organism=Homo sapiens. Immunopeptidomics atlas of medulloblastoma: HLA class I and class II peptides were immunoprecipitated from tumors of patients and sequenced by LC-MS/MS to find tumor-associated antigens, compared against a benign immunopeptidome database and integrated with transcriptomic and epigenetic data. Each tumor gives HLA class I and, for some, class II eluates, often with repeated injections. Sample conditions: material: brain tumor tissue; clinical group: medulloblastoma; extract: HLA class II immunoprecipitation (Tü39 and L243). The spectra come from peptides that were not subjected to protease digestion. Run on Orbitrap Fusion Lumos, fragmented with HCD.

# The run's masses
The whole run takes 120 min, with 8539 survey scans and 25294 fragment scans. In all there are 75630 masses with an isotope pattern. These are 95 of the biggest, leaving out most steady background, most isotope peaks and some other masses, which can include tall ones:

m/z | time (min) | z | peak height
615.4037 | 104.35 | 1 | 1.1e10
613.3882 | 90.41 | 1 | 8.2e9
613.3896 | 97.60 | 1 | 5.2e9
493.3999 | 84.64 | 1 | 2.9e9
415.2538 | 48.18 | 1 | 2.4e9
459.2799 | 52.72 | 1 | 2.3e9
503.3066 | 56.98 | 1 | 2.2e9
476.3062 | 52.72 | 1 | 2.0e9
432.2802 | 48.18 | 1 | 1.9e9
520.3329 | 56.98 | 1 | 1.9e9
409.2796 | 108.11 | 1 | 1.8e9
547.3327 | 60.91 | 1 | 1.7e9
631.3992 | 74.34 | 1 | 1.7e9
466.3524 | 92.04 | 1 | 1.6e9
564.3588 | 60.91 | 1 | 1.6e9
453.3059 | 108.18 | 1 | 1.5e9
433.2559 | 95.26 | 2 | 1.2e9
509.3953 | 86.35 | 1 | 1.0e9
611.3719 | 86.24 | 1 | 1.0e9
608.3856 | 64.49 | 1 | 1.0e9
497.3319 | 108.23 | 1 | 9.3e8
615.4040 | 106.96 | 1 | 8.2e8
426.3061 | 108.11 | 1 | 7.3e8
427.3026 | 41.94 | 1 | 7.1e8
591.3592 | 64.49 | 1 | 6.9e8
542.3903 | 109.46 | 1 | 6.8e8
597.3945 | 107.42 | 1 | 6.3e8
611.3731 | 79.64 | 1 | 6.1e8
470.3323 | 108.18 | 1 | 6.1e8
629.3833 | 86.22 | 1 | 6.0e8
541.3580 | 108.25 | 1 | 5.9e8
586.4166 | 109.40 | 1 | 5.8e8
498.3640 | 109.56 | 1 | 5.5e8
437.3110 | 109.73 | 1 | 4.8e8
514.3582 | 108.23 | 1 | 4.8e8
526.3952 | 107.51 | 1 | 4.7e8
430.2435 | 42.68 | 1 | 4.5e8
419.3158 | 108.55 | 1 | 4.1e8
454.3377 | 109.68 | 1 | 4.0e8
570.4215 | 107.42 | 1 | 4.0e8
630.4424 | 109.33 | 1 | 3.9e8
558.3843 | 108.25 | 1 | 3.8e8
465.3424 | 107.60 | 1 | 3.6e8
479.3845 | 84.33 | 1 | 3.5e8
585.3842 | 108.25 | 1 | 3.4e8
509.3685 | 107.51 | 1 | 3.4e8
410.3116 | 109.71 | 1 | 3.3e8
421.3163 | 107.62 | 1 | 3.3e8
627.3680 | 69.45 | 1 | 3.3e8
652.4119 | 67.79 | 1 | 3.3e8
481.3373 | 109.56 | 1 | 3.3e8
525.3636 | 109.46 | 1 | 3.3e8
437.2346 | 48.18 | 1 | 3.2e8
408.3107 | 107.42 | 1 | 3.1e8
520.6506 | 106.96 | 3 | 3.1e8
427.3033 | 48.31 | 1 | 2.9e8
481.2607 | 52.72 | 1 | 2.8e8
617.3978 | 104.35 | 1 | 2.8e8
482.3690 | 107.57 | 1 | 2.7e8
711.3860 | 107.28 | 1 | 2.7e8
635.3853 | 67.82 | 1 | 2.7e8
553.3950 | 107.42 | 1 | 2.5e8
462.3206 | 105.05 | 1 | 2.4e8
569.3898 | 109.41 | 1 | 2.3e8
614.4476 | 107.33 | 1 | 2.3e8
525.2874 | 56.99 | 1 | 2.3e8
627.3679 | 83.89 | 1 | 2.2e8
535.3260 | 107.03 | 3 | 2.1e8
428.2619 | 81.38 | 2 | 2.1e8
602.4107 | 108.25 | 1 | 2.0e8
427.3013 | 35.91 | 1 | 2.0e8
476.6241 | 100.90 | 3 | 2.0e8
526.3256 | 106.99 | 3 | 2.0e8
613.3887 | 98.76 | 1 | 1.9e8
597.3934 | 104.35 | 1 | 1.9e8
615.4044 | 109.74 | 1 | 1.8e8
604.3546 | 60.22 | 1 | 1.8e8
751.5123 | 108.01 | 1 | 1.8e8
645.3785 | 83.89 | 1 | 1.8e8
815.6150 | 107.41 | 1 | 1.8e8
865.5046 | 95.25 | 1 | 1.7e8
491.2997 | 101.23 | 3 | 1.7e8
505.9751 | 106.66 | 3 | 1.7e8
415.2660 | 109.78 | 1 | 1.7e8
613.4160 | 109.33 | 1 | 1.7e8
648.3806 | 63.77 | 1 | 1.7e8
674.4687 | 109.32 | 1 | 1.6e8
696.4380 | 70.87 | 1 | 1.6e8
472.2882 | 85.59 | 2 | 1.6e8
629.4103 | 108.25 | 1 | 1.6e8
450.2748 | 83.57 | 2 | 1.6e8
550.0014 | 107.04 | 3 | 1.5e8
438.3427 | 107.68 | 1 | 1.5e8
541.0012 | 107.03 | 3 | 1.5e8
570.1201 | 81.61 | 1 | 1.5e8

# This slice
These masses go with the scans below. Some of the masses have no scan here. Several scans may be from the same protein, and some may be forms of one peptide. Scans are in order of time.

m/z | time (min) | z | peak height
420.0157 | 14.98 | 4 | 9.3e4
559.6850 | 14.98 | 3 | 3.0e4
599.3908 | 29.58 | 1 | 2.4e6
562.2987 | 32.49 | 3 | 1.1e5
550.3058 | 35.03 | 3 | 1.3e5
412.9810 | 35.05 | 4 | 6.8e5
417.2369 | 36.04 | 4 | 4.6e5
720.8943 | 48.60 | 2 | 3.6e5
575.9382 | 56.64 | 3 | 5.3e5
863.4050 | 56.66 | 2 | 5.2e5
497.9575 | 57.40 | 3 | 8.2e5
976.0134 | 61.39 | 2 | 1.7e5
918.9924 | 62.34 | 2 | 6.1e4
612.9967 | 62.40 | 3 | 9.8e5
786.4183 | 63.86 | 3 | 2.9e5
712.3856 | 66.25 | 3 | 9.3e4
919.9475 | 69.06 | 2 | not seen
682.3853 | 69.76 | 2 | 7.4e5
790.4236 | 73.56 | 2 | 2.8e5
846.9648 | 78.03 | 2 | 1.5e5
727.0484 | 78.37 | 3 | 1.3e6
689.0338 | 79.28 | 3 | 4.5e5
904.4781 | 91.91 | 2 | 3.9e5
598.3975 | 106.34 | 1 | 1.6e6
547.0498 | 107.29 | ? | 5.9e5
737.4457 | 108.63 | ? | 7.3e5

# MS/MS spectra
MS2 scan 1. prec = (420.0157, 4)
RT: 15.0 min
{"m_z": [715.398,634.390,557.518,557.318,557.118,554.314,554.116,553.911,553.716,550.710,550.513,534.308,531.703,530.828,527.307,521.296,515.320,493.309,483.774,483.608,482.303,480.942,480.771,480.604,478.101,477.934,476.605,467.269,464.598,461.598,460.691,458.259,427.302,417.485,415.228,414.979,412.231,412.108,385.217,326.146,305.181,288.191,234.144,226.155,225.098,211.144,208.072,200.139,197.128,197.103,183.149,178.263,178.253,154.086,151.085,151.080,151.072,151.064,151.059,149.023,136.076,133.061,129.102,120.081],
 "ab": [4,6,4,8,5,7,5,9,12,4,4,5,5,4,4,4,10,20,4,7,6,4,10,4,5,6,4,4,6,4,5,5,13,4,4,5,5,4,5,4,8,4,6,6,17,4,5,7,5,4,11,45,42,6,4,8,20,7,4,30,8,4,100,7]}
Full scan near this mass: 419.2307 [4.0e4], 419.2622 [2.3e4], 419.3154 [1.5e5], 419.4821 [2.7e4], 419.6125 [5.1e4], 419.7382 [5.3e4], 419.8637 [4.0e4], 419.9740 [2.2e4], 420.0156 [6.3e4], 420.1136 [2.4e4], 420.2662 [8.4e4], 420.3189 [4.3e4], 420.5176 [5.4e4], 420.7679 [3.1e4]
Candidate peptides:
1. AKPIKKAPKAEPLASK (strong)
Protein: Receptor expression-enhancing protein 2 (REEP2, Q9BRK0)
Fragment matches: 129.102 y1-H2O, 197.128 b4-NH3^2, 200.139 b2, 234.144 y2, 305.181 y3, 493.309 y14^3, 515.320 y5, 634.390 y12^2, 715.398 y7

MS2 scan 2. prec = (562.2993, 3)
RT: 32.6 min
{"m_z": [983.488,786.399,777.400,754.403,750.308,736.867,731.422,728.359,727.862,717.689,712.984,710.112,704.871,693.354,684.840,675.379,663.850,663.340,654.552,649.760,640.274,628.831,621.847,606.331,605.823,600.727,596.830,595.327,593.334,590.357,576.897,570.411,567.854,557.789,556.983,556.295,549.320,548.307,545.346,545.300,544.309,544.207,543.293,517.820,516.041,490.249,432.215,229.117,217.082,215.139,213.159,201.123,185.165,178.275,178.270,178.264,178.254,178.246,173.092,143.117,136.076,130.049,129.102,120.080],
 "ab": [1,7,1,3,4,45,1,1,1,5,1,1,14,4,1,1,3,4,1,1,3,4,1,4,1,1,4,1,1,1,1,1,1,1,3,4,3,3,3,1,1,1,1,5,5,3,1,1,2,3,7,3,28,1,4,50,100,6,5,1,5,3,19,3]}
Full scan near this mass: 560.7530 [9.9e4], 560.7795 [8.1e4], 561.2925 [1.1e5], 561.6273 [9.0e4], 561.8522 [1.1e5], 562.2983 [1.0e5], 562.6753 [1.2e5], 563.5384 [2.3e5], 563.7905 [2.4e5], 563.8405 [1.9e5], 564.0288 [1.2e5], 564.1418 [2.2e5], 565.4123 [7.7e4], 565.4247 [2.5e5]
Candidate peptides:
1. LVSEYM[+15.9949]SKKIKVDE (strong)
Protein: Alcohol dehydrogenase class-3 (ADH5, P11766)
Fragment matches: 130.049 y1-H2O, 136.076 Imm-Y, 185.165 a2, 213.159 b2, 490.249 y4, 556.295 precursor-H2O^3, 596.830 y10-CH4SO^2, 628.831 y10^2, 684.840 y11-NH3^2, 693.354 y11^2, 704.871 y12-CH4SO^2, 727.862 y12-H2O^2, 728.359 y12-NH3^2, 731.422 y6, 736.867 y12^2, 754.403 y13-CH4SO^2, 777.400 y13-H2O^2, 786.399 y13^2

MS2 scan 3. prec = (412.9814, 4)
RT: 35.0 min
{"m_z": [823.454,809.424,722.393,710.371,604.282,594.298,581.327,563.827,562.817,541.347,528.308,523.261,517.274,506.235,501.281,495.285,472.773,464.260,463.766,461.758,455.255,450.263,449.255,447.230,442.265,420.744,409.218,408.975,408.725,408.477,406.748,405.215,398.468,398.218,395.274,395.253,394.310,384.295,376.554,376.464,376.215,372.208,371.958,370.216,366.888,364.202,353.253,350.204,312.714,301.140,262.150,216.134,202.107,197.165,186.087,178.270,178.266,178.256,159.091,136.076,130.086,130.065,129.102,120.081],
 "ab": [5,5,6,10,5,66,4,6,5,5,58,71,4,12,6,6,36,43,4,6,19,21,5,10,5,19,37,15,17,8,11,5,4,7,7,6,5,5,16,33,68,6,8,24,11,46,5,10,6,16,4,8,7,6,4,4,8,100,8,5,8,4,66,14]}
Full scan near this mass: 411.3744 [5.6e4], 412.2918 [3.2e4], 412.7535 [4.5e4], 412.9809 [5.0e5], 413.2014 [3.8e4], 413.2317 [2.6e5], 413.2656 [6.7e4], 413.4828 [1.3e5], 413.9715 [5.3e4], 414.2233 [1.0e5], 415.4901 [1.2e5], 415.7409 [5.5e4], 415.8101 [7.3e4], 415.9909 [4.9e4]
Candidate peptides:
1. RRVWELSKANSRF (very strong)
Protein: Antithrombin-III (SERPINC1, P01008)
Fragment matches: 120.081 Imm-F, 159.091 Imm-W, 186.087 internal-AN, 216.134 internal-SK, 364.202 b5^2, 395.253 b3-NH3, 405.215 y7^2, 408.477 precursor-H2O^4, 408.725 precursor-NH3^4, 408.975 precursor-NH3^4 isotope, 409.218 y3, 420.744 b6^2, 455.255 b7-H2O^2, 461.758 y8^2, 464.260 b7^2, 506.235 y4-NH3, 517.274 y9-H2O^2, 523.261 y4, 528.308 b8^2, 563.827 b9^2, 581.327 b4-NH3, 594.298 y5, 710.371 b5-NH3, 722.393 y6, 809.424 y7, 823.454 b6-NH3

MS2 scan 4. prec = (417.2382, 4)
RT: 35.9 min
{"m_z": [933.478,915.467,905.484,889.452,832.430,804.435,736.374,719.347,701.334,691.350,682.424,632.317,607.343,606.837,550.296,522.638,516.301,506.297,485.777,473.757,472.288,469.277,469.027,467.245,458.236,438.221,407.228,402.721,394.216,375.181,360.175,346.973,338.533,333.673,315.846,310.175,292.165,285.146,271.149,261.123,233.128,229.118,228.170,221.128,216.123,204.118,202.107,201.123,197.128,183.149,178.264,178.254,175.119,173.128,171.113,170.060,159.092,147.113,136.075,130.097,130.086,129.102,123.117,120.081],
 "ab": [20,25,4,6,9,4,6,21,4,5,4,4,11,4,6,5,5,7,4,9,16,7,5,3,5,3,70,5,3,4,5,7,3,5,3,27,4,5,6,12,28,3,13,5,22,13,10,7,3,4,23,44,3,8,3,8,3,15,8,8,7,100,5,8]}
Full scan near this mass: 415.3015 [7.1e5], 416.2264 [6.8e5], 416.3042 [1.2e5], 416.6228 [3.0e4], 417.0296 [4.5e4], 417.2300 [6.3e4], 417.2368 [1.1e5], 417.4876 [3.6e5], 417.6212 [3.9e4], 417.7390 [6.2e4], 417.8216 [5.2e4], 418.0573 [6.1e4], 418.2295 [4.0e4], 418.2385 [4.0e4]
Candidate peptides:
1. VKPTYRNSITVPYK (very strong)
Protein: Transcriptional activator protein Pur-alpha (PURA, Q00577)
Fragment matches: 129.102 y1-H2O, 130.086 y1-NH3, 136.075 Imm-Y, 147.113 y1, 204.118 y3^2, 228.170 b2, 292.165 y2-H2O, 310.175 y2, 407.228 y3, 473.757 b8^2, 506.297 y4, 607.343 y5, 632.317 internal-PTYRN, 719.347 internal-PTYRNS

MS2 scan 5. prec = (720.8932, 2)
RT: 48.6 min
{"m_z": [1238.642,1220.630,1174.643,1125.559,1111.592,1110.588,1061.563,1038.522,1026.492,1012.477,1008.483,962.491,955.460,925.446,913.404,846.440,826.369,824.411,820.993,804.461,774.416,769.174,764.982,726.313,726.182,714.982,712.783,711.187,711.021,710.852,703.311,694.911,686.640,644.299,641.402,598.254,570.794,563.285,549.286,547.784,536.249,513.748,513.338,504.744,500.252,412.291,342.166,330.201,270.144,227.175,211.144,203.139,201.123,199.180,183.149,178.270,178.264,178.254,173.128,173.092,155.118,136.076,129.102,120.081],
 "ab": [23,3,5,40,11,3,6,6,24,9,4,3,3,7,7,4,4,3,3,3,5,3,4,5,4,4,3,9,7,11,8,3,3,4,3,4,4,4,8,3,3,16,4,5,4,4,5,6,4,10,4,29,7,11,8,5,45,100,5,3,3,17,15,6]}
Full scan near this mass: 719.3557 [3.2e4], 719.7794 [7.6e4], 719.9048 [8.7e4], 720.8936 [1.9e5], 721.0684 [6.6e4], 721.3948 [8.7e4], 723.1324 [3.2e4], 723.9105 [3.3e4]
Candidate peptides:
1. ISSM[+15.9949]YQTKAVIIA (very strong)
Protein: Protein lifeguard 3 (TMBIM1, Q969X1)
Fragment matches: 136.076 Imm-Y, 173.128 a2, 201.123 b2, 203.139 y2, 270.144 b3-H2O, 412.291 internal-KAVI, 504.744 b9-H2O^2, 513.748 b9^2, 563.285 b10^2, 598.254 b5, 726.313 b6, 955.460 b8, 962.491 b9-CH4SO, 1008.483 b9-H2O, 1026.492 b9, 1061.563 b10-CH4SO, 1125.559 b10, 1174.643 b11-CH4SO, 1220.630 b11-H2O, 1238.642 b11

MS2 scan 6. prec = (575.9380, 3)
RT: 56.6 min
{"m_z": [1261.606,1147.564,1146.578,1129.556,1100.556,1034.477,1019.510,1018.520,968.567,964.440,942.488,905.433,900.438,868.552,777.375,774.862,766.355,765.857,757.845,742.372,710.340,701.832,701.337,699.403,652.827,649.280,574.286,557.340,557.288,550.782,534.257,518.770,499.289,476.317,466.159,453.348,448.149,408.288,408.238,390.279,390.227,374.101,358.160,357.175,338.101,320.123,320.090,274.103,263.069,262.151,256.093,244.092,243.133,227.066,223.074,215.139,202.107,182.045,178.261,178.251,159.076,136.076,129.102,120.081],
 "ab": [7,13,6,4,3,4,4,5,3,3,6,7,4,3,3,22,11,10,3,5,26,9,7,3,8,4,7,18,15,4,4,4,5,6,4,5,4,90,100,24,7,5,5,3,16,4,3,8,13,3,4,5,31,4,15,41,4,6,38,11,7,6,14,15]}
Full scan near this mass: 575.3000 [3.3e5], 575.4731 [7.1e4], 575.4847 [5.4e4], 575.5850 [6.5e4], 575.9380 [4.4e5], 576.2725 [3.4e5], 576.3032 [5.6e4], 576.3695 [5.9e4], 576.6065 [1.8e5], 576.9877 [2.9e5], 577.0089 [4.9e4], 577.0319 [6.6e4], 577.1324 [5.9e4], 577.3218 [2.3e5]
Candidate peptides:
1. IEDGFSLKEQLQDM[+15.9949]G (very strong)
Protein: Antithrombin-III (SERPINC1, P01008)
Fragment matches: 120.081 Imm-F, 159.076 y2-CH4SO, 215.139 a2, 223.074 y2, 243.133 b2, 274.103 y3-CH4SO, 320.090 y3-H2O, 320.123 internal-DGF, 338.101 y3, 357.175 internal-LQD, 358.160 b3, 448.149 y4-H2O, 466.159 y4, 499.289 internal-LKEQ, 574.286 b10^2, 649.280 b6, 900.438 y8-CH4SO, 964.440 y8, 1019.510 b9, 1100.556 y10-CH4SO, 1129.556 b10-H2O, 1147.564 b10

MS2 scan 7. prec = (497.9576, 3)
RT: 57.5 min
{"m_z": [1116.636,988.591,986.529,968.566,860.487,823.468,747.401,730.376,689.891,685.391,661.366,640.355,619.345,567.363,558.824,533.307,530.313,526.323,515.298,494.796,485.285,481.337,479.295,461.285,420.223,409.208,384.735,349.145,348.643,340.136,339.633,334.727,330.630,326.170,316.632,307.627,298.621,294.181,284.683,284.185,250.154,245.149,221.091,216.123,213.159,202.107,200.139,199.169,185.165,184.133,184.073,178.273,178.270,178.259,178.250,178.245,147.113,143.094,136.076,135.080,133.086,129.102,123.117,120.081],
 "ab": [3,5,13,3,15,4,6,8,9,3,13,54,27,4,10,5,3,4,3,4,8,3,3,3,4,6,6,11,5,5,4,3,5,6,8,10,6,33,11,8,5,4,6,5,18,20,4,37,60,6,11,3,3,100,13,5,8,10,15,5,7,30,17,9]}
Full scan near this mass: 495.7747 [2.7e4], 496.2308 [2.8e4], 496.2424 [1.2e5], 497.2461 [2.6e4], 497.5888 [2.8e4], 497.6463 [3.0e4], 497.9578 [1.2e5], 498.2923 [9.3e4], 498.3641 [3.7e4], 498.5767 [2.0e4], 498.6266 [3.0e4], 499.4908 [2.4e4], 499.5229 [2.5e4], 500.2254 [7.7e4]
Candidate peptides:
1. LVYGAKLQPLDFK (very strong)
Protein: Antithrombin-III (SERPINC1, P01008)
Fragment matches: 120.081 Imm-F, 129.102 y1-H2O, 136.076 Imm-Y, 147.113 y1, 185.165 a2, 213.159 b2, 294.181 y2, 326.170 internal-PLD, 409.208 y3, 420.223 internal-YGAK, 494.796 y8^2, 530.313 y9^2, 558.824 y10^2, 619.345 y5, 640.355 y11^2, 689.891 y12^2, 730.376 y6-NH3, 747.401 y6, 860.487 y7, 988.591 y8, 1116.636 y10

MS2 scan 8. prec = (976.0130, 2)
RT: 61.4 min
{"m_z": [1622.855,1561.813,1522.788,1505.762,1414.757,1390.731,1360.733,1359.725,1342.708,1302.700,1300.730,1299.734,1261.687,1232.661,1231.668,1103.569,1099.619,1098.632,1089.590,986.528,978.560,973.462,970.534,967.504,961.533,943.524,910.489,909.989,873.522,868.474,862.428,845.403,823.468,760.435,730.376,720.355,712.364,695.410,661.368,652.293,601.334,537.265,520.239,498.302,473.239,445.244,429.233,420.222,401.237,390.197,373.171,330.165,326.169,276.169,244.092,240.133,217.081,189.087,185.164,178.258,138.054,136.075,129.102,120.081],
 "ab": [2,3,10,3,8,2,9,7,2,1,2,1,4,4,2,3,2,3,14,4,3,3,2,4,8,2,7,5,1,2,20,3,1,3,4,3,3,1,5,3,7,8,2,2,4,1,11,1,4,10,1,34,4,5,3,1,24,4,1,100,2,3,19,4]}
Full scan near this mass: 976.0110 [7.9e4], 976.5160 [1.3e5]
Candidate peptides:
1. SELVYGAKLQPLDFKEN (very strong)
Protein: Antithrombin-III (SERPINC1, P01008)
Fragment matches: 120.081 Imm-F, 136.075 Imm-Y, 189.087 a2, 217.081 b2, 244.092 y2-H2O, 276.169 internal-FK, 326.169 internal-PLD, 330.165 b3, 373.171 y3-NH3, 390.197 y3, 401.237 a4, 420.222 internal-YGAK, 429.233 b4, 473.239 internal-PLDF, 520.239 y4-NH3, 537.265 y4, 601.334 internal-PLDFK, 652.293 y5, 720.355 b7, 730.376 internal-PLDFKE, 845.403 y7-NH3, 862.428 y7, 909.989 b16^2, 910.489 b16^2 isotope, 943.524 b9-H2O, 961.533 b9, 967.504 precursor-NH3^2, 973.462 y8-NH3, 1089.590 b10, 1103.569 y9, 1231.668 y10, 1299.734 b12, 1302.700 y11, 1342.708 y12-NH3, 1359.725 y12, 1360.733 y12 isotope, 1414.757 b13, 1505.762 y13-NH3, 1522.788 y13, 1561.813 b14

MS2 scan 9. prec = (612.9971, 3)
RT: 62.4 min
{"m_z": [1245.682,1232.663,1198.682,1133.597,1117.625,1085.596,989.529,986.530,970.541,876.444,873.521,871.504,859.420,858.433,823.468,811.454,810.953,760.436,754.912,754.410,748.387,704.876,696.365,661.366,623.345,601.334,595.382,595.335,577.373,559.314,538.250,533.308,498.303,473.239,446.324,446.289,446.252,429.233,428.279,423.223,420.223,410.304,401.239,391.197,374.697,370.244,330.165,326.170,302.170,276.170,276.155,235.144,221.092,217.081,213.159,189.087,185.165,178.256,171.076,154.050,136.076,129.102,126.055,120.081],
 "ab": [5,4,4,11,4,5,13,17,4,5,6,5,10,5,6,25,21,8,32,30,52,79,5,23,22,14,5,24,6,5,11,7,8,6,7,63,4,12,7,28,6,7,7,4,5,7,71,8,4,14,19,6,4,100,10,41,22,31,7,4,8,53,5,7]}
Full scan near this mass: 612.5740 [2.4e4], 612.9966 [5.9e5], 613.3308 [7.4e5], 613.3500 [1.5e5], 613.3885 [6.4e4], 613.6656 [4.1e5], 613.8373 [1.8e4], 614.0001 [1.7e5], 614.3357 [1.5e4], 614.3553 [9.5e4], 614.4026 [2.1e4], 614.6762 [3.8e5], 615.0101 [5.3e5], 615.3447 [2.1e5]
Against scan 8, this peptide measures about 114.04 Da lighter. Recurring here: scan 8's b2, b3 and b4. Moved by the same mass: scan 8's y3 to 276.155 (y2 here), y4 to 423.223 (y3 here), y5 to 538.250 (y4 here), y7 to 748.387 (y6 here), y9 to 989.529 (y8 here).
Candidate peptides:
1. SELVYGAKLQPLDFKE (very strong)
Protein: Antithrombin-III (SERPINC1, P01008)
Fragment matches: 120.081 Imm-F, 136.076 Imm-Y, 185.165 internal-LV-CO, 189.087 a2, 213.159 internal-LV, 217.081 b2, 221.092 internal-YG, 276.155 y2, 276.170 internal-FK, 302.170 a3, 326.170 y5^2, 330.165 b3, 370.244 internal-KLQ, 374.697 y6^2, 391.197 internal-DFK, 401.239 a4, 420.223 internal-YGAK, 423.223 y3, 429.233 b4, 473.239 internal-PLDF, 538.250 y4, 559.314 y9^2, 601.334 internal-PLDFK, 623.345 y11^2, 696.365 y12-NH3^2, 704.876 y12^2, 748.387 y6, 754.410 y13^2, 754.912 y13^2 isotope, 810.953 y14^2, 811.454 y14^2 isotope, 858.433 y7-H2O, 859.420 y7-NH3, 876.444 y7, 989.529 y8, 1117.625 y9, 1245.682 y11

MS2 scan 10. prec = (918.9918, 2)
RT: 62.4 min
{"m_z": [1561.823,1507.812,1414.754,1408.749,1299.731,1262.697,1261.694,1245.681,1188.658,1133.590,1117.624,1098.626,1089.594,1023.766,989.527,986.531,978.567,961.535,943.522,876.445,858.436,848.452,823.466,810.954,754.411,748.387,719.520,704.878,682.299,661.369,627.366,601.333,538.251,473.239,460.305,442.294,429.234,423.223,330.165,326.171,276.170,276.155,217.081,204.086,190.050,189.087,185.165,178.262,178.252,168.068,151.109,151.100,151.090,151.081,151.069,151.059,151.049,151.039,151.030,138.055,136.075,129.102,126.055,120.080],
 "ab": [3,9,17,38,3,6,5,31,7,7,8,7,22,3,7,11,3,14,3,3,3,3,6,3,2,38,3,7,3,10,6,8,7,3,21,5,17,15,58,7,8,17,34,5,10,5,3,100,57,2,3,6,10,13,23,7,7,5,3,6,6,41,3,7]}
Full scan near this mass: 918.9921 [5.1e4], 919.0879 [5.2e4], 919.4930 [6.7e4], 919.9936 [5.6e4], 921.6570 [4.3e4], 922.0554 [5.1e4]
Same neutral mass as scan 9, in a different charge state and at about the same time. Recurring here: that scan's y6, y7, y8, y9, y11, y12^2, y13^2 and y14^2.
Candidate peptides:
1. SELVYGAKLQPLDFKE (very strong)
Protein: Antithrombin-III (SERPINC1, P01008)
Fragment matches: 120.080 Imm-F, 136.075 Imm-Y, 189.087 a2, 217.081 b2, 276.155 y2, 276.170 internal-FK, 326.171 internal-PLD, 330.165 b3, 423.223 y3, 429.234 b4, 473.239 internal-PLDF, 538.251 y4, 601.333 internal-PLDFK, 704.878 y12^2, 748.387 y6, 754.411 y13^2, 810.954 y14^2, 848.452 b8, 858.436 y7-H2O, 876.445 y7, 943.522 b9-H2O, 961.535 b9, 989.527 y8, 1089.594 b10, 1117.624 y9, 1188.658 y10, 1245.681 y11, 1299.731 b12, 1408.749 y12, 1414.754 b13, 1507.812 y13, 1561.823 b14

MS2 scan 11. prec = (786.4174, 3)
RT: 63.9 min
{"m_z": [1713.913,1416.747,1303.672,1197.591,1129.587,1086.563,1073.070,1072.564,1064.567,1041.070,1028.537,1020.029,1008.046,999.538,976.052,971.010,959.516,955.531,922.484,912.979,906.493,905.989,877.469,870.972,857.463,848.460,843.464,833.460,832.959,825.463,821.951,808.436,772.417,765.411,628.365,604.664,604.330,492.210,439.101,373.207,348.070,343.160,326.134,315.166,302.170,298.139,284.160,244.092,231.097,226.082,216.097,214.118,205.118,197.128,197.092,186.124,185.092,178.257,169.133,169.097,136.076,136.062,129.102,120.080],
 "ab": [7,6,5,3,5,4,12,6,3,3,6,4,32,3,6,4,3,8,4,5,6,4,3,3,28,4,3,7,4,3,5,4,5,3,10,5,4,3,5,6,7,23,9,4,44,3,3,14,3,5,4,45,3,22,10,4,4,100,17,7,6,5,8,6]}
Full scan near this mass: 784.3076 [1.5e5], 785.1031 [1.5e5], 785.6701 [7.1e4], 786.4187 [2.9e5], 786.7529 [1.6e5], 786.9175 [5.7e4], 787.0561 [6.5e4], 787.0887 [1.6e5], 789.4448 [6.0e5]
Candidate peptides:
1. VNEPSILEM[+15.9949]SRGVKLTDVAPVS (strong)
Protein: Apolipoprotein L1 (APOL1, O14791)
Fragment matches: 186.124 a2, 197.092 b2-NH3, 205.118 y2, 214.118 b2, 284.160 y3-H2O, 302.170 y3, 315.166 a3, 326.134 b3-NH3, 343.160 b3, 373.207 y4, 959.516 y18^2, 999.538 y19-NH3^2, 1008.046 y19^2, 1020.029 b19-NH3^2, 1028.537 b19^2, 1072.564 y20^2, 1073.070 y20^2 isotope, 1129.587 y21^2

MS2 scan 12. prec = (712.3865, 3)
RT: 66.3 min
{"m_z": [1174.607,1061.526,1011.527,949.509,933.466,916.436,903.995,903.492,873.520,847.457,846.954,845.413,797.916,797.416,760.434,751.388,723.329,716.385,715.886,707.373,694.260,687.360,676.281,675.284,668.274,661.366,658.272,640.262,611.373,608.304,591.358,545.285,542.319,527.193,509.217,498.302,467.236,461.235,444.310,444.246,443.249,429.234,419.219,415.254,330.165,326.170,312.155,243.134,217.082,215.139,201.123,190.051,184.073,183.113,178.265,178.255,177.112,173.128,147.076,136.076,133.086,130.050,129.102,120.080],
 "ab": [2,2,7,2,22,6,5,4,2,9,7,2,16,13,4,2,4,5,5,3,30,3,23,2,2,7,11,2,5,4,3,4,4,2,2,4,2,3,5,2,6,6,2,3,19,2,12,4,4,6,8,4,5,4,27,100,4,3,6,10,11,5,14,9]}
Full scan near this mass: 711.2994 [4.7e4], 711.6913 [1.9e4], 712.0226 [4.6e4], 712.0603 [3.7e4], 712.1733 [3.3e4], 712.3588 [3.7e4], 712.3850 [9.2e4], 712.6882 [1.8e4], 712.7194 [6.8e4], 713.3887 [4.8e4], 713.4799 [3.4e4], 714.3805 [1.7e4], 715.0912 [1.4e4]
Candidate peptides:
1. ISELVYGAKLQPLDFKENA (very strong)
Protein: Antithrombin-III (SERPINC1, P01008)
Fragment matches: 120.080 Imm-F, 136.076 Imm-Y, 173.128 a2, 183.113 b2-H2O, 201.123 b2, 312.155 b3-H2O, 326.170 internal-PLD, 330.165 b3, 415.254 a4, 429.234 internal-SELV, 443.249 b4, 461.235 y4, 467.236 y8^2, 542.319 b5, 608.304 y5, 707.373 y13-NH3^2, 715.886 y13^2, 716.385 y13^2 isotope, 723.329 y6, 797.416 y14^2, 797.916 y14^2 isotope, 846.954 y15^2, 847.457 y15^2 isotope, 903.492 y16^2, 903.995 y16^2 isotope, 916.436 y8-NH3, 933.466 y8, 1011.527 y18^2, 1061.526 y9, 1174.607 y10

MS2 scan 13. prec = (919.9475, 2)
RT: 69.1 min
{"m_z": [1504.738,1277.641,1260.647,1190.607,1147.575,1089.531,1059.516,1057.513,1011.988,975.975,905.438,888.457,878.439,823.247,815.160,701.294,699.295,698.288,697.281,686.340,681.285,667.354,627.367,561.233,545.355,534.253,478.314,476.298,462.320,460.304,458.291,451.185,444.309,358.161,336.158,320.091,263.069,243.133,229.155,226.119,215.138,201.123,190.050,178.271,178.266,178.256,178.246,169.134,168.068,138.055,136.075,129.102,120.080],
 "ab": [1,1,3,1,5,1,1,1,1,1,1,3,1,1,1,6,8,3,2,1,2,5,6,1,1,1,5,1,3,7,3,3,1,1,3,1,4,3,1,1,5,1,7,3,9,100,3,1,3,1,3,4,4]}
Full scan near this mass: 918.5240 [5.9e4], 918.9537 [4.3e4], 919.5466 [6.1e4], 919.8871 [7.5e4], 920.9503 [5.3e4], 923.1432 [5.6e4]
Compared with scan 6, the neutral mass is about 113.09 Da heavier. Recurring here: scan 6's b2 and b3. Moved by the same mass: scan 6's b10 to 1260.647 (b11 here), y2 to 336.158 (y3 here), y3 to 451.185 (y4 here).
Candidate peptides:
1. IEDGFSLKEQLQDM[+15.9949]GL (strong)
Protein: Antithrombin-III (SERPINC1, P01008)
Fragment matches: 120.080 Imm-F, 215.138 a2, 243.133 b2, 336.158 y3, 358.161 b3, 451.185 y4, 561.233 y5-H2O, 686.340 b12-NH3^2, 1059.516 y9-H2O, 1190.607 y10, 1260.647 b11, 1277.641 y11

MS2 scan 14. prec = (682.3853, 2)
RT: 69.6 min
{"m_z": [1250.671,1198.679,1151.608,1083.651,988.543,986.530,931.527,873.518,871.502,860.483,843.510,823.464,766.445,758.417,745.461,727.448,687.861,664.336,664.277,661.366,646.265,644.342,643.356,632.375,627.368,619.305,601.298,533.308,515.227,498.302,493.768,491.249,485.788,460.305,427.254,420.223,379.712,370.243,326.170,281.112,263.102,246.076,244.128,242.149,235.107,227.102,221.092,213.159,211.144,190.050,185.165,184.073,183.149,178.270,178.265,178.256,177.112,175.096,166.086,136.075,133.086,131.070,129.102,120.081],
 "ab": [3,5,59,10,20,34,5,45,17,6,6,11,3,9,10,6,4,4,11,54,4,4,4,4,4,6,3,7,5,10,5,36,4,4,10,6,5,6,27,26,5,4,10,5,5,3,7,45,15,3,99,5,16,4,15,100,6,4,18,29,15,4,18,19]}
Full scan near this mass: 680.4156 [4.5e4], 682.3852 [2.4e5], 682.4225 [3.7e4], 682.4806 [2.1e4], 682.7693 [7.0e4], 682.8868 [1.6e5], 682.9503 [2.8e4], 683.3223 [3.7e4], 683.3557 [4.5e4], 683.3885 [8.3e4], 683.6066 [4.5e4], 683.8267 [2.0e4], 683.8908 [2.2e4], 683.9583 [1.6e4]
Relative to scan 7, the neutral mass is about 128.09 Da lighter. The peaks in common include that scan's b2. Moved by the same mass: that scan's y2 to 166.086 (y1 here), y3 to 281.112 (y2 here), y5 to 491.249 (y4 here), y6 to 619.305 (y5 here), y8 to 860.483 (y7 here).
Candidate peptides:
1. LVYGAKLQPLDF (very strong)
Protein: Antithrombin-III (SERPINC1, P01008)
Fragment matches: 120.081 Imm-F, 136.075 Imm-Y, 166.086 y1, 183.149 internal-PL-CO, 185.165 a2, 211.144 internal-PL, 213.159 b2, 221.092 internal-YG, 242.149 internal-LQ, 263.102 y2-H2O, 281.112 y2, 326.170 internal-PLD, 370.243 internal-KLQ, 420.223 internal-YGAK, 485.788 b9^2, 491.249 y4, 601.298 y5-H2O, 619.305 y5, 632.375 b6, 727.448 b7-H2O, 745.461 b7, 860.483 y7, 873.518 b8, 931.527 y8, 988.543 y9, 1083.651 b10, 1151.608 y10, 1198.679 b11, 1250.671 y11

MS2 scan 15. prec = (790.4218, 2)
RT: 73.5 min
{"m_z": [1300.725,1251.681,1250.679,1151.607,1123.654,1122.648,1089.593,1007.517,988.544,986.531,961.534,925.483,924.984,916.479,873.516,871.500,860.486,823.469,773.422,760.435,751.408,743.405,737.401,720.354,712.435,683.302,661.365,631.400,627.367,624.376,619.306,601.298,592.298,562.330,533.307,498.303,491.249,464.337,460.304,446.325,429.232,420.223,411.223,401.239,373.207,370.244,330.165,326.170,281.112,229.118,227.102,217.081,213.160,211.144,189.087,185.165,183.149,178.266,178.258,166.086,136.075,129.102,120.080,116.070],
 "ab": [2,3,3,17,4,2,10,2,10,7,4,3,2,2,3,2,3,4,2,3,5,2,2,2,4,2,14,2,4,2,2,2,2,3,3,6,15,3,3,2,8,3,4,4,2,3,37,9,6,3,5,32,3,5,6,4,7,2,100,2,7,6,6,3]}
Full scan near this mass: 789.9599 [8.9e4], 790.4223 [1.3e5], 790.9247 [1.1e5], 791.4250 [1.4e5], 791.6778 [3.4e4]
Compared with scan 14, the neutral mass is about 216.07 Da heavier. Recurring here: scan 14's y1, y2, y4, y5, y7, y9, y10 and y11. Moved by the same mass: that scan's b2 to 429.232 (b4 here), b7 to 961.534 (b9 here), b8 to 1089.593 (b10 here).
Candidate peptides:
1. SELVYGAKLQPLDF (very strong)
Protein: Antithrombin-III (SERPINC1, P01008)
Fragment matches: 120.080 Imm-F, 136.075 Imm-Y, 166.086 y1, 183.149 internal-PL-CO, 185.165 internal-LV-CO, 189.087 a2, 211.144 internal-PL, 213.160 internal-LV, 217.081 b2, 229.118 internal-LD, 281.112 y2, 326.170 internal-PLD, 330.165 b3, 370.244 internal-KLQ, 401.239 a4, 411.223 b4-H2O, 420.223 internal-YGAK, 429.232 b4, 491.249 y4, 592.298 b5, 601.298 y5-H2O, 619.306 y5, 720.354 b7, 860.486 y7, 961.534 b9, 988.544 y9, 1089.593 b10, 1151.607 y10, 1250.679 y11, 1251.681 y11 isotope

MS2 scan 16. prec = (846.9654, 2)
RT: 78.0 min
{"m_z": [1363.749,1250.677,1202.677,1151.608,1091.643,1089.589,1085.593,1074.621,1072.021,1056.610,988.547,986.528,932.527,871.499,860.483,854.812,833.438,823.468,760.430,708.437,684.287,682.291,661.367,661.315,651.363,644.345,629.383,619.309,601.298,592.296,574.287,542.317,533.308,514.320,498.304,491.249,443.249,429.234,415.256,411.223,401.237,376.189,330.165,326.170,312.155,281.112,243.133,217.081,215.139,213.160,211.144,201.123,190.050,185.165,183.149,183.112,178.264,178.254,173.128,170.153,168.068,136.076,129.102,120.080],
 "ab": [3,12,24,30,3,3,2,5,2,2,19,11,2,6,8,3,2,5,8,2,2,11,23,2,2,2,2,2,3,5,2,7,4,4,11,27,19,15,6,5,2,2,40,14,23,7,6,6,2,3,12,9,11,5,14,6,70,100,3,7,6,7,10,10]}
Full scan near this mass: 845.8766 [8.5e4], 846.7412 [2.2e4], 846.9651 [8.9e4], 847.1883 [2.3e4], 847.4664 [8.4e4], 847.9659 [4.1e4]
Compared with scan 15, this peptide measures about 113.09 Da heavier. Recurring here: that scan's y2, y4, y5, y7, y9, y10 and y11. Shifted by that mass: that scan's b2 to 330.165 (b3 here), b3 to 443.249 (b4 here), b4 to 542.317 (b5 here), b7 to 833.438 (b8 here), b9 to 1074.621 (b10 here).
Candidate peptides:
1. ISELVYGAKLQPLDF (very strong)
Protein: Antithrombin-III (SERPINC1, P01008)
Fragment matches: 120.080 Imm-F, 136.076 Imm-Y, 173.128 a2, 183.112 b2-H2O, 201.123 b2, 281.112 y2, 312.155 b3-H2O, 326.170 internal-PLD, 330.165 b3, 376.189 y3-H2O, 415.256 a4, 429.234 internal-SELV, 443.249 b4, 491.249 y4, 514.320 a5, 542.317 b5, 601.298 y5-H2O, 619.309 y5, 833.438 b8, 860.483 y7, 988.547 y9, 1056.610 b10-H2O, 1074.621 b10, 1151.608 y10, 1202.677 b11, 1250.677 y11, 1363.749 y12

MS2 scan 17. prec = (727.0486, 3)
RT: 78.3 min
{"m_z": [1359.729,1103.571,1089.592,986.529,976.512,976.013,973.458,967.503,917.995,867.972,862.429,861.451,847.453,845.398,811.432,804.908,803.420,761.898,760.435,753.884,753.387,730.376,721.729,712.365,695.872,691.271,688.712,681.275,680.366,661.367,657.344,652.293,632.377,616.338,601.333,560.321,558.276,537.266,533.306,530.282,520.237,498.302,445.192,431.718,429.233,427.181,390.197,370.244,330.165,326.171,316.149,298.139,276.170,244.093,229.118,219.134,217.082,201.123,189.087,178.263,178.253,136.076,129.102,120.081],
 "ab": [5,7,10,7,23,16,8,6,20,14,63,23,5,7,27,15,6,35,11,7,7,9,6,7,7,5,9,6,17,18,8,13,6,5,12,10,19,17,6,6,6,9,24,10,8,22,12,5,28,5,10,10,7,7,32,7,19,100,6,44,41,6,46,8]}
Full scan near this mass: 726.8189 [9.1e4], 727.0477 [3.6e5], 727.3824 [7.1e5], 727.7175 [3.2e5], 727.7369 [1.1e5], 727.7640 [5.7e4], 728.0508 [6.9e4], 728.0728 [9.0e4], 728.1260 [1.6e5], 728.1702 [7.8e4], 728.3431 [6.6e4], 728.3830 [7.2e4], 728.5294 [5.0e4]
Against scan 8, this peptide measures about 228.11 Da heavier. Shared peaks include that scan's y3, y4, y5, y7, y9 and y12. Moved by the same mass: scan 8's b2 to 445.192 (b4 here), b3 to 558.276 (b5 here), b4 to 657.344 (b6 here).
Candidate peptides:
1. DISELVYGAKLQPLDFKEN (very strong)
Protein: Antithrombin-III (SERPINC1, P01008)
Fragment matches: 120.081 Imm-F, 136.076 Imm-Y, 189.087 internal-SE-CO, 201.123 a2, 217.082 internal-SE, 229.118 b2, 244.093 y2-H2O, 276.170 internal-FK, 298.139 b3-H2O, 316.149 b3, 326.171 internal-PLD, 330.165 internal-ISE, 370.244 internal-KLQ, 390.197 y3, 427.181 b4-H2O, 429.233 internal-SELV, 431.718 y7^2, 445.192 b4, 520.237 y4-NH3, 530.282 a5, 537.266 y4, 558.276 b5, 601.333 internal-PLDFK, 616.338 y10^2, 652.293 y5, 657.344 b6, 680.366 y12^2, 730.376 internal-PLDFKE, 753.387 y13-NH3^2, 753.884 y13-NH3^2 isotope, 761.898 y13^2, 811.432 y14^2, 845.398 y7-NH3, 862.429 y7, 867.972 y15^2, 967.503 y17-NH3^2, 973.458 y8-NH3, 976.013 y17^2, 976.512 y17^2 isotope, 1103.571 y9, 1359.729 y12

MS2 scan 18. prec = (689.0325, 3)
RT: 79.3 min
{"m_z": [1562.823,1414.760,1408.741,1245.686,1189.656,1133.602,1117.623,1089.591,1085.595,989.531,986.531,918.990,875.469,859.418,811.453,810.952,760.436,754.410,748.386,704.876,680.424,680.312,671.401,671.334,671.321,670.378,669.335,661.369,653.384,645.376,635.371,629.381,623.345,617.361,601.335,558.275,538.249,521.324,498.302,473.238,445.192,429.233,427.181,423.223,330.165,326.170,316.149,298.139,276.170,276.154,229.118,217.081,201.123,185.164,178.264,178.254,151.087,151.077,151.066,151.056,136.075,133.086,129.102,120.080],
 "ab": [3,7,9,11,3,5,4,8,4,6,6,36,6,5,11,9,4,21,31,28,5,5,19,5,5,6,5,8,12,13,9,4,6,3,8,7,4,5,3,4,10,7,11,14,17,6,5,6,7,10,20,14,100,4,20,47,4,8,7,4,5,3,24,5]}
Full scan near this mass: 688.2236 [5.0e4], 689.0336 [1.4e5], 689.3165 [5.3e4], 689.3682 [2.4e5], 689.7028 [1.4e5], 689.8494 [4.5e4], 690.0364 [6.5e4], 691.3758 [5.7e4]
Relative to scan 17, the neutral mass is about 114.05 Da lighter. Shared peaks include scan 17's b2, b3, b4 and b5. Moved by the same mass: scan 17's y3 to 276.154 (y2 here), y4 to 423.223 (y3 here), y5 to 538.249 (y4 here), y7 to 748.386 (y6 here), y9 to 989.531 (y8 here).
Candidate peptides:
1. DISELVYGAKLQPLDFKE (very strong)
Protein: Antithrombin-III (SERPINC1, P01008)
Fragment matches: 120.080 Imm-F, 136.075 Imm-Y, 201.123 a2, 217.081 internal-SE, 229.118 b2, 276.154 y2, 276.170 internal-FK, 298.139 b3-H2O, 316.149 b3, 326.170 y5^2, 330.165 internal-ISE, 423.223 y3, 427.181 b4-H2O, 429.233 internal-SELV, 445.192 b4, 473.238 internal-PLDF, 538.249 y4, 558.275 b5, 601.335 internal-PLDFK, 623.345 y11^2, 704.876 y12^2, 748.386 y6, 754.410 y13^2, 810.952 y14^2, 811.453 y14^2 isotope, 859.418 b8-H2O, 875.469 y15^2, 918.990 y16^2, 989.531 y8, 1117.623 y9, 1245.686 y11, 1408.741 y12, 1414.760 b13

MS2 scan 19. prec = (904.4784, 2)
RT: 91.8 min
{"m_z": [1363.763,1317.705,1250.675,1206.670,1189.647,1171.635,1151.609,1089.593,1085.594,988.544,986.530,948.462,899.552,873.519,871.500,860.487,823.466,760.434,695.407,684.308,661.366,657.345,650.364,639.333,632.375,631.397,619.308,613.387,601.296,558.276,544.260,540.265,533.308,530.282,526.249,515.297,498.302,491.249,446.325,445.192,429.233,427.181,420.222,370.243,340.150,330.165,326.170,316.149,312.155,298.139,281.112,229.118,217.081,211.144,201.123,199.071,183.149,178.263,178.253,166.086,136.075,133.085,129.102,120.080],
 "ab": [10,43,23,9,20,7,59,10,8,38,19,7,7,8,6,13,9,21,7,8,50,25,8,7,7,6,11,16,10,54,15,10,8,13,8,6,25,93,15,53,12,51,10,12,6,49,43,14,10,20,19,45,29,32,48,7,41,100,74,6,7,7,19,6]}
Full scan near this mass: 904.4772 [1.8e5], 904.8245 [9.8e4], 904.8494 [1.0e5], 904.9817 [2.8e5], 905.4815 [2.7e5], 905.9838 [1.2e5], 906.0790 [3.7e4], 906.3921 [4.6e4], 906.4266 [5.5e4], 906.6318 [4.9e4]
Relative to scan 16, the neutral mass is about 115.03 Da heavier. Shared peaks include that scan's y2, y4, y5, y7, y9, y10, y11 and y12. Shifted by that mass: that scan's b2 to 316.149 (b3 here), b3 to 445.192 (b4 here), b4 to 558.276 (b5 here), b5 to 657.345 (b6 here), b8 to 948.462 (b9 here).
Candidate peptides:
1. DISELVYGAKLQPLDF (very strong)
Protein: Antithrombin-III (SERPINC1, P01008)
Fragment matches: 120.080 Imm-F, 136.075 Imm-Y, 166.086 y1, 183.149 internal-PL-CO, 199.071 internal-SE-H2O, 201.123 a2, 211.144 internal-PL, 217.081 internal-SE, 229.118 b2, 281.112 y2, 298.139 b3-H2O, 312.155 internal-ISE-H2O, 316.149 b3, 326.170 internal-PLD, 330.165 internal-ISE, 370.243 internal-KLQ, 420.222 internal-YGAK, 427.181 b4-H2O, 429.233 internal-SELV, 445.192 b4, 491.249 y4, 530.282 a5, 540.265 b5-H2O, 558.276 b5, 601.296 y5-H2O, 619.308 y5, 639.333 b6-H2O, 657.345 b6, 860.487 y7, 948.462 b9, 988.544 y9, 1151.609 y10, 1171.635 b11-H2O, 1189.647 b11, 1250.675 y11, 1317.705 b12, 1363.763 y12

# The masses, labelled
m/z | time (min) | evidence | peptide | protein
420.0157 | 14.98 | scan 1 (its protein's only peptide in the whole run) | AKPIKKAPKAEPLASK | REEP2 (rests on one peptide)
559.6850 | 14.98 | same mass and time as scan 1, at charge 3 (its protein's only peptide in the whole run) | AKPIKKAPKAEPLASK | REEP2 (rests on one peptide)
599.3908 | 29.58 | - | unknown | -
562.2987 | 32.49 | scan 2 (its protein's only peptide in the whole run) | LVSEYM[+15.9949]SKKIKVDE | ADH5 (rests on one peptide)
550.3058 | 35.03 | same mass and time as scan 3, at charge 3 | RRVWELSKANSRF | SERPINC1
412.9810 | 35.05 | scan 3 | RRVWELSKANSRF | SERPINC1
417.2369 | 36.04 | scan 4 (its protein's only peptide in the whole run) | VKPTYRNSITVPYK | PURA (rests on one peptide)
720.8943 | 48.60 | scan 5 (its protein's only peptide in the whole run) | ISSM[+15.9949]YQTKAVIIA | TMBIM1 (rests on one peptide)
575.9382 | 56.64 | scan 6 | IEDGFSLKEQLQDM[+15.9949]G | SERPINC1
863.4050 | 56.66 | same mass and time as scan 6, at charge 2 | IEDGFSLKEQLQDM[+15.9949]G | SERPINC1
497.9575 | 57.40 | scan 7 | LVYGAKLQPLDFK | SERPINC1
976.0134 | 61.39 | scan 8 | SELVYGAKLQPLDFKEN | SERPINC1
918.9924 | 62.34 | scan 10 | SELVYGAKLQPLDFKE | SERPINC1
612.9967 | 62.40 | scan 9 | SELVYGAKLQPLDFKE | SERPINC1
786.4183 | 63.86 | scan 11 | VNEPSILEM[+15.9949]SRGVKLTDVAPVS | APOL1
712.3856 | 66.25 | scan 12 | ISELVYGAKLQPLDFKENA | SERPINC1
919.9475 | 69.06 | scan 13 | IEDGFSLKEQLQDM[+15.9949]GL | SERPINC1
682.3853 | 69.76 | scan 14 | LVYGAKLQPLDF | SERPINC1
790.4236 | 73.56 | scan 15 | SELVYGAKLQPLDF | SERPINC1
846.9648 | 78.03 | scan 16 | ISELVYGAKLQPLDF | SERPINC1
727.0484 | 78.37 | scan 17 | DISELVYGAKLQPLDFKEN | SERPINC1
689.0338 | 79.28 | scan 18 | DISELVYGAKLQPLDFKE | SERPINC1
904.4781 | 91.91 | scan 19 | DISELVYGAKLQPLDF | SERPINC1
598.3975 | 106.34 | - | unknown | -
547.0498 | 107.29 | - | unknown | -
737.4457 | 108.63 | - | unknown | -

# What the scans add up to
- Scans 3, 6, 7, 8, 9, 10, 12, 13, 14, 15, 16, 17, 18 and 19: 13 peptides of Antithrombin-III (SERPINC1, P01008). These scans cover residues 78-90, 192-211 and 357-372 of its 464 residues.